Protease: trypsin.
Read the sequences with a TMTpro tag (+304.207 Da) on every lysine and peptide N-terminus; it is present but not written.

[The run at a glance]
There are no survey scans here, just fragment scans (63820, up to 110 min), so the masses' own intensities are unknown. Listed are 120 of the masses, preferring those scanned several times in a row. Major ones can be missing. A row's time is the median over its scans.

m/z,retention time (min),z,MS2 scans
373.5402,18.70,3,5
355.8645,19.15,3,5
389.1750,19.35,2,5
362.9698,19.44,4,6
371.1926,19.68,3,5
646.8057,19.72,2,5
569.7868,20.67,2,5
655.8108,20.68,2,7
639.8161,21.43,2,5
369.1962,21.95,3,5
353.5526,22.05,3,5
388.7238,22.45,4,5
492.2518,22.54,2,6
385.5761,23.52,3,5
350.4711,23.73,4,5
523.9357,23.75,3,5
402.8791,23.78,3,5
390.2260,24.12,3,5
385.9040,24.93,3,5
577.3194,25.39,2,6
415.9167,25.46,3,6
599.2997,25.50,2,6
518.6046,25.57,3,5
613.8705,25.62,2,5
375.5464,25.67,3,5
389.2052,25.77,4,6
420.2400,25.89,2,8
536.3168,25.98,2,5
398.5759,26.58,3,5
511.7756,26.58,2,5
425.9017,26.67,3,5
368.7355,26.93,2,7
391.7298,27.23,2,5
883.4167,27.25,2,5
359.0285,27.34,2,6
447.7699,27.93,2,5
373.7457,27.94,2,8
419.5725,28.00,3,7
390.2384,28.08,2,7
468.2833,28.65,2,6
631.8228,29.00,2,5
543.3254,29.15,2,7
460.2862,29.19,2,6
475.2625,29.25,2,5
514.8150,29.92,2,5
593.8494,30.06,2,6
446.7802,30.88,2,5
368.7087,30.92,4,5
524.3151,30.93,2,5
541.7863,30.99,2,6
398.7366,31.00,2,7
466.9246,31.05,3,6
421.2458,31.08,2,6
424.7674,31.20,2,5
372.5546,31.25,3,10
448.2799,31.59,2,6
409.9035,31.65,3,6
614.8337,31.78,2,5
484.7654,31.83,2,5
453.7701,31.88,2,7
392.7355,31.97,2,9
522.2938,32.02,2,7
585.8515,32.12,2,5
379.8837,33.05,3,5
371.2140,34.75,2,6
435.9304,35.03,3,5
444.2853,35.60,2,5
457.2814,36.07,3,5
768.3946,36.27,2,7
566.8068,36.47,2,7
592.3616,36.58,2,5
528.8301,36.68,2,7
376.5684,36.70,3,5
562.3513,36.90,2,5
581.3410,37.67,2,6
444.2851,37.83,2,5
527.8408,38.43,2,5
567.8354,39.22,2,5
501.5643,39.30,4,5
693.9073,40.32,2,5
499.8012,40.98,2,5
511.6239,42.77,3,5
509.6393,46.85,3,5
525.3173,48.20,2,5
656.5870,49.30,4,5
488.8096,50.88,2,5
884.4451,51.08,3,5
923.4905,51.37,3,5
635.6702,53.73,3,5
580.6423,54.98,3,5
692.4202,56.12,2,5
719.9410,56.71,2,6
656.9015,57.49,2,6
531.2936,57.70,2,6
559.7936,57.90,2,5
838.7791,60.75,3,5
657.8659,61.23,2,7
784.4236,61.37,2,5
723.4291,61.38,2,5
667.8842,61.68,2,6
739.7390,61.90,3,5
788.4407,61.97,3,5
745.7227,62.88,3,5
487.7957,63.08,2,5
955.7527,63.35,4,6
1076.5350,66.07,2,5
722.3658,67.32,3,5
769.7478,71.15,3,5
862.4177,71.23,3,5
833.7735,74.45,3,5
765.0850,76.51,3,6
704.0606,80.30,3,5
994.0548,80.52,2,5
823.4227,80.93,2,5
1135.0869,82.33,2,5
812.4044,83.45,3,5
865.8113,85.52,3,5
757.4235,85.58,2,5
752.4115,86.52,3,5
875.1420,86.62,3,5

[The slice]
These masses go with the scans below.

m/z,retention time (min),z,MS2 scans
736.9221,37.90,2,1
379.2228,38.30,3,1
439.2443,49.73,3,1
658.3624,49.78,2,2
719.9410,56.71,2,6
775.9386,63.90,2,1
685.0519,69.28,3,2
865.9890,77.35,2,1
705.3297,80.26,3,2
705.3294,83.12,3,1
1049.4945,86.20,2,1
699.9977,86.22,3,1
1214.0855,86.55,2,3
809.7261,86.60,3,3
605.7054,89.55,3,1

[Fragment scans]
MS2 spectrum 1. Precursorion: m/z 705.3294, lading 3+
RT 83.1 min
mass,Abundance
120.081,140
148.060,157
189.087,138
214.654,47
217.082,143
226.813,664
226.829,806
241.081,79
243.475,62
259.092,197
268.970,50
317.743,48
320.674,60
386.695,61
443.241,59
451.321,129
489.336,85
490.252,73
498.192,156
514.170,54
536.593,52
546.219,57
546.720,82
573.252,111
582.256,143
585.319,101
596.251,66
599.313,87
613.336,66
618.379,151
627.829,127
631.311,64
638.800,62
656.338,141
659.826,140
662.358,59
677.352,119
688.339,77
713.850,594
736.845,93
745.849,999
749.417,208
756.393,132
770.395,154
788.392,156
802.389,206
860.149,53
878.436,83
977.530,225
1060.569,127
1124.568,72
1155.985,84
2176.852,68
Explained peaks: y_1 +E 148.060, b_2 +AL 489.336, b_3 +E 618.379, b_4 +M 749.417, b_6 +ID 977.530, b_7 +M(+15.99) 1124.568, b_8^2 +H 631.311, b_9^2 +G 659.826, b_10^2 +G 688.339, b_11^2 +D 745.849, b_12^2 +L 802.389, y_2-18 259.092, b_7-64 1060.569, b_11-18^2 736.845, imm. F 120.081
Match: ALEMIDM(+15.99)HGGDLFSEE
Probability correct: 99%

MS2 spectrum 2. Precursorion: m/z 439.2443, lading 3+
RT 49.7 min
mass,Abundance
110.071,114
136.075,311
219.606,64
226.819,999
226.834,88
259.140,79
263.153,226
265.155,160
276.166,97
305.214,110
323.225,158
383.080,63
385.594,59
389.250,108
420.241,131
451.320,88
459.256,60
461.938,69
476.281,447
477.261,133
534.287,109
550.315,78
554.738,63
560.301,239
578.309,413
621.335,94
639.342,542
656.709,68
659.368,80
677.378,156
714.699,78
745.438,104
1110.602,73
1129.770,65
Explained peaks: y_2 +TR 276.166, y_3 +I 389.250, y_4 +S 476.281, y_5 +Y 639.342, b_1 +D 420.241, b_2 +G 477.261, b_3 +T 578.309, b_4 +V 677.378, y_2-17 259.140, y_5-18 621.335, b_2-18 459.256, b_3-18 560.301, b_4-18 659.368, a_3 550.315, imm. Y 136.075, intact tag 305.214
Match: DGTVYSITR
Probability correct: 99%

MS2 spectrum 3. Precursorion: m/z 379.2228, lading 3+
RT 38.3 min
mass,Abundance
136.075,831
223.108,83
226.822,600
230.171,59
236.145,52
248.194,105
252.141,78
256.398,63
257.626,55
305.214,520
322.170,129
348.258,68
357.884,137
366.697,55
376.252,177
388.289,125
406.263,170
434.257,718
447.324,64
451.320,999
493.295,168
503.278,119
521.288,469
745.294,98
Explained peaks: nothing assigned
Match: unidentified

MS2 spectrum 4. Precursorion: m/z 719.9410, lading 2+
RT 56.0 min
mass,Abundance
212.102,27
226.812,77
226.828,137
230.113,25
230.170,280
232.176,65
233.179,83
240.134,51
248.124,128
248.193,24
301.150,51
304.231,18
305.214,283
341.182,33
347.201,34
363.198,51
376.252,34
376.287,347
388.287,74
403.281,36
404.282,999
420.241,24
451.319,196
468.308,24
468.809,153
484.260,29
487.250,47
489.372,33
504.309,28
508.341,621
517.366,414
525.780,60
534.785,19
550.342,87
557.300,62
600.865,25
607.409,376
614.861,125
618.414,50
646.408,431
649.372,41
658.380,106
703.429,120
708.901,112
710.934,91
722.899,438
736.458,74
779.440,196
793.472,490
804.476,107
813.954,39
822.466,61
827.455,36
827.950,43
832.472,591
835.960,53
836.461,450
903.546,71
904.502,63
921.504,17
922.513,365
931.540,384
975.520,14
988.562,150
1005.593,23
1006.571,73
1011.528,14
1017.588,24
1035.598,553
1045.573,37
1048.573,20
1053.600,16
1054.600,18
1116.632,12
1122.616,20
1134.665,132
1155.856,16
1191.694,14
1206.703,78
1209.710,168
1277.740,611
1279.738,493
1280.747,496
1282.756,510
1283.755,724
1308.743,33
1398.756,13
Explained peaks: y_1 +K 451.319, y_2 +G 508.341, y_3 +V 607.409, y_4 +E 736.458, y_5 +G 793.472, y_6 +E 922.513, y_7 +I 1035.598, b_1 +V 404.282, b_2 +I 517.366, b_3 +E 646.408, b_4 +G 703.429, b_5 +E 832.472, b_6 +V 931.540, b_7 +G 988.562, y_6-18 904.502, y_7-18 1017.588, a_1 376.287, a_2 489.372, a_3 618.414, a_5 804.476, a_6 903.546, prec-18^2 710.934, intact tag 305.214
Match: VIEGEVGK
Probability correct: 99%

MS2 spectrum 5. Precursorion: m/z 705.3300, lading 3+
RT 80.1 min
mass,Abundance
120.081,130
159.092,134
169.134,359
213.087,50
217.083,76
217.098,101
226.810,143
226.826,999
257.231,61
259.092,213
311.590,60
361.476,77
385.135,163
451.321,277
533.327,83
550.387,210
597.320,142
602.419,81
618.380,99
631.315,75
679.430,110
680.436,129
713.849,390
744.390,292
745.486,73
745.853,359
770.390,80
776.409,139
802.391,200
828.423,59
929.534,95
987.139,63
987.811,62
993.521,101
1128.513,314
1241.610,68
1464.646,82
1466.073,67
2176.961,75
The same precursor as scan 1, but 3 min earlier. A modification may sit on another residue here, which would move the fragments between the two sites. Recurring here: that scan's b_3, b_8^2, b_11^2 and b_12^2.
Explained peaks: b_3 +ALE 618.380, b_6 +M(+15.99)ID 993.521, b_8^2 +MH 631.315, b_11^2 +GGD 745.853, b_12^2 +L 802.391, y_2-18 259.092, imm. F 120.081
Match: ALEM(+15.99)IDMHGGDLFSEE
Probability correct: 90%

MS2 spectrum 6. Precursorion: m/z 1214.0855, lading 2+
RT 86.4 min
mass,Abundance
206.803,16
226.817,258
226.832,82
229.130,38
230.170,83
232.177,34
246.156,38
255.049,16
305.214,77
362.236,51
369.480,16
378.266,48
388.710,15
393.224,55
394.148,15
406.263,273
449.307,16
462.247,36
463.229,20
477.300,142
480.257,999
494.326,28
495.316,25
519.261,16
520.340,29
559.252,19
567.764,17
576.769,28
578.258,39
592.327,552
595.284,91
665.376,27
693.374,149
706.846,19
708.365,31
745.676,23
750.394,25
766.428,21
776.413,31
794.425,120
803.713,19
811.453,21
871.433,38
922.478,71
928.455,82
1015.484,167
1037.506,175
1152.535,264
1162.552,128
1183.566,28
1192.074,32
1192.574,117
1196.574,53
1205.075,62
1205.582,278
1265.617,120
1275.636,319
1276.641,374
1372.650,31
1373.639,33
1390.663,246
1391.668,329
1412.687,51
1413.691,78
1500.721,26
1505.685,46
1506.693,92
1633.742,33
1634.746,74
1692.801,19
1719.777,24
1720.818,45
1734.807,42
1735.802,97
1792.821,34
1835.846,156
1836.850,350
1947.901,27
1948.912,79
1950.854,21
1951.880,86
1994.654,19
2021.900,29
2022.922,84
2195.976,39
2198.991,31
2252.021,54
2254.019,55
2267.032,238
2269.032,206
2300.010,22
Explained peaks: y_2 +AR 246.156, y_3 +F 393.224, y_4 +S 480.257, y_5 +D 595.284, y_6 +L 708.365, y_7 +Y 871.433, y_8 +G 928.455, y_9 +S 1015.484, y_10 +F 1162.552, y_11 +L 1275.636, y_12 +D 1390.663, y_13 +D 1505.685, y_14 +Q 1633.742, y_15 +T 1734.807, y_16 +T 1835.846, y_18 +AD 2021.900, b_1 +T 406.263, b_2 +A 477.300, b_3 +D 592.327, b_4 +T 693.374, b_5 +T 794.425, b_6 +Q 922.478, b_7 +D 1037.506, b_8 +D 1152.535, b_9 +L 1265.617, b_10 +F 1412.687, b_15 1947.901, y_2-17 229.130, y_4-18 462.247, y_4-17 463.229, y_5-17 578.258, y_12-18 1372.650, y_12-17 1373.639, b_5-18 776.413, a_1 378.266, a_2 449.307, a_4 665.376, a_5 766.428, prec-18^2 1205.075, prec-17^2 1205.582, intact tag 305.214, y_11 M+1 1276.641, y_12 M+1 1391.668, b_10 M+1 1413.691
Match: TADTTQDDLFSGYLDSFAR
Probability correct: 99%

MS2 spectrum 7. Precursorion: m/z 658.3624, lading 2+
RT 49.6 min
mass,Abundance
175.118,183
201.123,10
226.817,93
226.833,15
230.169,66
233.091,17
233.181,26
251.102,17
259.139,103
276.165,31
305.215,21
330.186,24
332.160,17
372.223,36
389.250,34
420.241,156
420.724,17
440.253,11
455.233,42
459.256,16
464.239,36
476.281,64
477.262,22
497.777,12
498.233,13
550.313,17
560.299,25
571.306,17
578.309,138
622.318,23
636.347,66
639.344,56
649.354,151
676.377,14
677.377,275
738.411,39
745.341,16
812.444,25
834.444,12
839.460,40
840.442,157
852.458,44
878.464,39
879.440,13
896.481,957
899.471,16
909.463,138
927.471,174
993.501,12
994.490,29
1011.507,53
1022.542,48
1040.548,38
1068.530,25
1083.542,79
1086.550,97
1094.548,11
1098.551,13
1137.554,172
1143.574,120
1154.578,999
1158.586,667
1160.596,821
Same neutral mass as scan 2, in a different charge state and at about the same time. The peaks in common include that scan's b_1, b_2, b_3, b_4, y_2, y_3, y_4 and y_5.
Explained peaks: y_1 +R 175.118, y_2 +T 276.165, y_3 +I 389.250, y_4 +S 476.281, y_5 +Y 639.344, y_6 +V 738.411, y_7 +T 839.460, y_8 +G 896.481, b_1 +D 420.241, b_2 +G 477.262, b_3 +T 578.309, b_4 +V 677.377, b_5 +Y 840.442, b_6 +S 927.471, b_7 +I 1040.548, y_2-17 259.139, y_3-17 372.223, y_5-17 622.318, y_8-18 878.464, b_2-18 459.256, b_3-18 560.299, b_6-18 909.463, b_7-18 1022.542, a_3 550.313, a_5 812.444, a_6 899.471, prec-18^2 649.354, int. TV 201.123, int. YS-18 233.091, int. YS 251.102, intact tag 305.215
Match: DGTVYSITR
Probability correct: 99%

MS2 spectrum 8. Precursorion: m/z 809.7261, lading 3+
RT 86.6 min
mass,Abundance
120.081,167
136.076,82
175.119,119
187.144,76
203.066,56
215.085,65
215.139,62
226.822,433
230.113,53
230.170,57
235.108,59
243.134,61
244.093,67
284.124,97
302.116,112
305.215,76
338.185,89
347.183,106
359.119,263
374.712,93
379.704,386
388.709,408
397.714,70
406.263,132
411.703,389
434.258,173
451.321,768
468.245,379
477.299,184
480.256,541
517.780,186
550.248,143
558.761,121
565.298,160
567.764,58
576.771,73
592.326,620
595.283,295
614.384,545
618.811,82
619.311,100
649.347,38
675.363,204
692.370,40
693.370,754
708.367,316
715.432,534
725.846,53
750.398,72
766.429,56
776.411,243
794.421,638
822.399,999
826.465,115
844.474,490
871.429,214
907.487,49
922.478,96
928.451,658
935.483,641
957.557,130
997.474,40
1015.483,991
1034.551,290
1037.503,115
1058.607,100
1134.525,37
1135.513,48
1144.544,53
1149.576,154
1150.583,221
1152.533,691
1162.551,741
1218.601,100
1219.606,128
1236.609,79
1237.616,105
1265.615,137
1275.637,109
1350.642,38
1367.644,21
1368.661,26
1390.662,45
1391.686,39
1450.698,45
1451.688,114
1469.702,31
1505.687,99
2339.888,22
The same neutral mass as scan 6, at another charge and at about the same time. Shared peaks include scan 6's y_6, y_7, y_8, y_9, y_10, y_11, y_12 and y_13.
Explained peaks: y_1 +R 175.119, y_4 +SFA 480.256, y_5 +D 595.283, y_6 +L 708.367, y_7 +Y 871.429, y_8 +G 928.451, y_9 +S 1015.483, y_10 +F 1162.551, y_11 +L 1275.637, y_12 +D 1390.662, y_13 +D 1505.687, b_1 +T 406.263, b_2 +A 477.299, b_3 +D 592.326, b_4 +T 693.370, b_5 +T 794.421, b_6 +Q 922.478, b_7 +D 1037.503, b_8 +D 1152.533, b_9 +L 1265.615, y_9-18 997.474, y_10-18 1144.544, b_4-18 675.363, b_5-18 776.411, b_8-18 1134.525, b_8-17 1135.513, a_5 766.429, a_9 1237.616, int. DS 203.066, int. TQ 230.113, int. FS 235.108, int. QD 244.093, int. QDD 359.119, imm. F 120.081, imm. Y 136.076, intact tag 305.215
Match: TADTTQDDLFSGYLDSFAR
Probability correct: 99%
Apparently also in the isolation window: EMQEIVDSMTIETYK, charge 3, m/z 809.09; its peaks: y_1 451.321, b_2 565.298, y_2 614.384, y_3 715.432, b_4 822.399, y_4 844.474, b_5 935.483, y_5 957.557, b_6 1034.551, y_6 1058.607, b_7 1149.576, b_8 1236.609, b_9 1367.644

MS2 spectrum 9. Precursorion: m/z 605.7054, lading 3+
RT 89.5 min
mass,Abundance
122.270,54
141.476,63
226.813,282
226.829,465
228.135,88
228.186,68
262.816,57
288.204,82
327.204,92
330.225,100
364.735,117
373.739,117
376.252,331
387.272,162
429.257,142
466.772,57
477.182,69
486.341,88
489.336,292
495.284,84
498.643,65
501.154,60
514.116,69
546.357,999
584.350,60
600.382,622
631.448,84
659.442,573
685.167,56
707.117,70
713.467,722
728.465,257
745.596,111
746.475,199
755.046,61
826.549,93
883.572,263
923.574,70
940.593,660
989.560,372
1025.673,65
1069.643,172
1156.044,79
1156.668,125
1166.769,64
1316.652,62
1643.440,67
Explained peaks: y_2 +LR 288.204, y_3 +V 387.272, y_4 +V 486.341, y_5 +N 600.382, y_6 +L 713.467, y_7 +L 826.549, y_8 +G 883.572, y_9 +G 940.593, y_10 +E 1069.643, y_11 +S 1156.668, b_1 +A 376.252, b_2 +I 489.336, b_3 +G 546.357, b_4 +L 659.442, b_5 +S 746.475, b_8 +EGG 989.560, y_9-17 923.574, b_5-18 728.465, a_4 631.448, int. LN 228.135, int. LNV 327.204
Match: AIGLSEGGLLNVVLR
Probability correct: 99%

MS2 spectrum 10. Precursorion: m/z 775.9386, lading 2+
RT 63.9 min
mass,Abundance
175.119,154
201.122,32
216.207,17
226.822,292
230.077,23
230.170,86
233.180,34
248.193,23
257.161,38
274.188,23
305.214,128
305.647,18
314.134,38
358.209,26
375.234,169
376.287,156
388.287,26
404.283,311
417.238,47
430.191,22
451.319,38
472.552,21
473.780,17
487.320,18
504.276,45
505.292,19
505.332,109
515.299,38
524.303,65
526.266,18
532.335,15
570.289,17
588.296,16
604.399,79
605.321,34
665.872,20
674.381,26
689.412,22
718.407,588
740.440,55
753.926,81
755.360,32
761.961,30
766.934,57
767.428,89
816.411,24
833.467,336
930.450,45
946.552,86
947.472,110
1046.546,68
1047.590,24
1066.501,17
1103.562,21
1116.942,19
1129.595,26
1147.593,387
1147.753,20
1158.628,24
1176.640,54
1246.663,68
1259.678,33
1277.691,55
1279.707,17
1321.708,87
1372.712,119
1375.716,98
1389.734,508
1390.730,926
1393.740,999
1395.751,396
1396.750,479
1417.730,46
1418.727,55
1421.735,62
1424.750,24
Explained peaks: y_1 +R 175.119, y_2 +V 274.188, y_3 +T 375.234, y_4 +E 504.276, y_5 +T 605.321, y_6 +I 718.407, y_8 +ND 947.472, y_9 +V 1046.546, y_10 +T 1147.593, b_1 +V 404.283, b_2 +T 505.332, b_3 +V 604.399, b_5 +ND 833.467, b_6 +I 946.552, b_7 +T 1047.590, b_8 +E 1176.640, b_9 +T 1277.691, y_2-17 257.161, y_3-17 358.209, y_5-17 588.296, y_7-17 816.411, y_8-17 930.450, b_2-18 487.320, b_8-18 1158.628, b_9-18 1259.678, a_1 376.287, prec-18^2 766.934, prec-17^2 767.428, int. TVND 430.191, intact tag 305.214
Match: VTVNDITETVR
Probability correct: 99%

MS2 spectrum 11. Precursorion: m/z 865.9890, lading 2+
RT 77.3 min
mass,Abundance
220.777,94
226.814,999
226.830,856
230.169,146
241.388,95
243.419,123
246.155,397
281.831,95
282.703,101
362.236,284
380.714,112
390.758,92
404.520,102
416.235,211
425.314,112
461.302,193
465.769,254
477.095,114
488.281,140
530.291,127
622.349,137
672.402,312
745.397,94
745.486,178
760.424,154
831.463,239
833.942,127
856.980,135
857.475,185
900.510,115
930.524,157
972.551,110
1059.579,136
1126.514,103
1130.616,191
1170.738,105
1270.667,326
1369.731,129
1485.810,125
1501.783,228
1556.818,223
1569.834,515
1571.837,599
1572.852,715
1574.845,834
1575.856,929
Explained peaks: y_2 +AR 246.155, y_4 +IE 488.281, y_6 +AI 672.402, y_8 +VE 900.510, y_12 1270.667, y_13 +V 1369.731, b_1 +G 362.236, b_2 +V 461.302, b_5 +GQN 760.424, b_6 +A 831.463, b_7 +V 930.524, b_8 +E 1059.579, b_9 +A 1130.616, b_12 +IIE 1485.810, prec-18^2 856.980, prec-17^2 857.475
Match: GVGQNAVEAIIEAR
Probability correct: 99%

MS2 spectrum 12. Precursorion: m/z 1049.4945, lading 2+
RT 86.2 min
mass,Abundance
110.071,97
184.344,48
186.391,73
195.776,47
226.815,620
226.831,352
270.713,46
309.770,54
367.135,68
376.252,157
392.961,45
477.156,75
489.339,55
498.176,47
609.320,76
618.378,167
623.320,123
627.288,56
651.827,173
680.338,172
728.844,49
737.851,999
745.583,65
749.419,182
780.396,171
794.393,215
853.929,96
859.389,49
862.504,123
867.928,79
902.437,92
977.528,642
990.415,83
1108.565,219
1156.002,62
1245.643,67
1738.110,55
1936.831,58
Against scan 1, the neutral mass is about 15.99 Da lighter. Recurring here: scan 1's b_2, b_3, b_4 and b_6. Moved by the same mass, divided by the ion's charge: that scan's b_7 to 1108.565, b_8^2 to 623.320, b_9^2 to 651.827, b_10^2 to 680.338, b_11^2 to 737.851.
Explained peaks: y_9 990.415, b_1 +A 376.252, b_2 +L 489.339, b_3 +E 618.378, b_4 +M 749.419, b_5 +I 862.504, b_6 +D 977.528, b_7 +M 1108.565, b_8 +H 1245.643, b_8^2 623.320, b_9^2 +G 651.827, b_10^2 +G 680.338, b_11^2 +D 737.851, b_12^2 +L 794.393, b_13^2 +F 867.928, b_11-18^2 728.844, b_14-18^2 902.437, int. HGGD 367.135, imm. H 110.071
Match: ALEMIDMHGGDLFSEE
Probability correct: 99%

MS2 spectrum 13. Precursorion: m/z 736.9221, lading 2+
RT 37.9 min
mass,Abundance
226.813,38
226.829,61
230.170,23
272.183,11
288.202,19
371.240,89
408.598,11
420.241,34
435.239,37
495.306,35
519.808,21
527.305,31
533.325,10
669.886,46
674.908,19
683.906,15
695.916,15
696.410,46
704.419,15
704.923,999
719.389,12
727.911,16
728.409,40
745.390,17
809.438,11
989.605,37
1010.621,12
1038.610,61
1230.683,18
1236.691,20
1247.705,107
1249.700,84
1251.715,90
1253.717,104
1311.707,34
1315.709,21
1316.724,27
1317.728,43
Explained peaks: y_2 +LR 288.202, y_3 +M(+15.99) 435.239, y_6^2 +KAD 527.305, b_1 +D 420.241, b_4 +KAD 1038.610, b_4^2 519.808, y_3-64 371.240, y_6-64 989.605, y_6-64^2 495.306, prec-64^2 704.923, prec-18^2 727.911, prec-17^2 728.409
Match: DKADM(+15.99)LR
Probability correct: 90%

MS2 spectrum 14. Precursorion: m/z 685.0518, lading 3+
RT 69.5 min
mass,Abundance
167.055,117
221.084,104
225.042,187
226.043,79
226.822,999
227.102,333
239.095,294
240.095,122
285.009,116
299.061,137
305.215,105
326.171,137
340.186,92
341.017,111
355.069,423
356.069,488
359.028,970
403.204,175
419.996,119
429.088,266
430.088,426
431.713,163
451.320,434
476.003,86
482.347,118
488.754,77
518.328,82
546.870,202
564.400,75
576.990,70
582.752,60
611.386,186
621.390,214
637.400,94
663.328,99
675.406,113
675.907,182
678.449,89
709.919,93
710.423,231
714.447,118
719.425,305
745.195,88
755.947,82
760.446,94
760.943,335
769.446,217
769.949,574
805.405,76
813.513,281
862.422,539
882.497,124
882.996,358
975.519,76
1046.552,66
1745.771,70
Explained peaks: y_1 +K 451.320, y_2 +L 564.400, y_3 +N 678.449, b_4 663.328, b_6 +AA 805.405, b_7 +G 862.422, b_8 +L 975.519, b_9 +A 1046.552, intact tag 305.215
Match: AGDDAAGLAISENLK
Probability correct: 90%

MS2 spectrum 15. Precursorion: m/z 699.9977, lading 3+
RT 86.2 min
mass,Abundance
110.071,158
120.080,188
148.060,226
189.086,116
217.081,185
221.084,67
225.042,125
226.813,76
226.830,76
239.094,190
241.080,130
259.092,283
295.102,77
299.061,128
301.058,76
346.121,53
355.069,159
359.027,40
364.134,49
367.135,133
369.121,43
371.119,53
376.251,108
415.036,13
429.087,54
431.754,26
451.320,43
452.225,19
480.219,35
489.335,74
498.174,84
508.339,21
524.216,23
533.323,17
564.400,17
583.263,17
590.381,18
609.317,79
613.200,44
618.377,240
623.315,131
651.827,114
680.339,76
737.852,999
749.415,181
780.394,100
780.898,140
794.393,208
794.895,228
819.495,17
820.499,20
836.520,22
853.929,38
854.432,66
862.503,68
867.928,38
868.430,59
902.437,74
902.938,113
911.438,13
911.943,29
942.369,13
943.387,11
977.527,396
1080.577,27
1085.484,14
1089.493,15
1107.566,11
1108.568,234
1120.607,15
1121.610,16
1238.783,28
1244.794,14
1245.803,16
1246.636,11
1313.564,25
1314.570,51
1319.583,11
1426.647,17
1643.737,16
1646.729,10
The same neutral mass as scan 12, at another charge and at about the same time. Recurring here: that scan's b_6, b_7, b_8^2, b_9^2, b_10^2, b_11^2, b_12^2 and b_13^2.
Explained peaks: y_1 +E 148.060, y_3 +SE 364.134, b_1 +A 376.251, b_2 +L 489.335, b_3 +E 618.377, b_4 +M 749.415, b_5 +I 862.503, b_6 +D 977.527, b_7 +M 1108.568, b_8^2 +H 623.315, b_9^2 +G 651.827, b_10^2 +G 680.339, b_11^2 +D 737.852, b_12^2 +L 794.393, b_13^2 +F 867.928, b_14^2 +S 911.438, y_2-18 259.092, y_3-18 346.121, b_14-18^2 902.437, a_3 590.381, a_7 1080.577, int. SE-28 189.086, int. SE 217.081, int. HGGD 367.135, imm. H 110.071, imm. F 120.080, b_12^2 M+1 794.895, b_13^2 M+1 868.430, b_14-18^2 M+1 902.938, b_14^2 M+1 911.943
Match: ALEMIDMHGGDLFSEE
Probability correct: 99%

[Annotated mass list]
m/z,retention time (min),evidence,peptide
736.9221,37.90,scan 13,DKADM(+15.99)LR
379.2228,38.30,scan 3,no label
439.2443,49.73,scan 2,DGTVYSITR
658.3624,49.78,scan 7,DGTVYSITR
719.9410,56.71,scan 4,VIEGEVGK
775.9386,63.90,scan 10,VTVNDITETVR
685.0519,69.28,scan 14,AGDDAAGLAISENLK
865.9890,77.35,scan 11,GVGQNAVEAIIEAR
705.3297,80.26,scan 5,ALEM(+15.99)IDMHGGDLFSEE
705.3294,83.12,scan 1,ALEMIDM(+15.99)HGGDLFSEE
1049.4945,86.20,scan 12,ALEMIDMHGGDLFSEE
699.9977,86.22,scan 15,ALEMIDMHGGDLFSEE
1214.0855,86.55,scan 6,TADTTQDDLFSGYLDSFAR
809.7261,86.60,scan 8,TADTTQDDLFSGYLDSFAR
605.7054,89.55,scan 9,AIGLSEGGLLNVVLR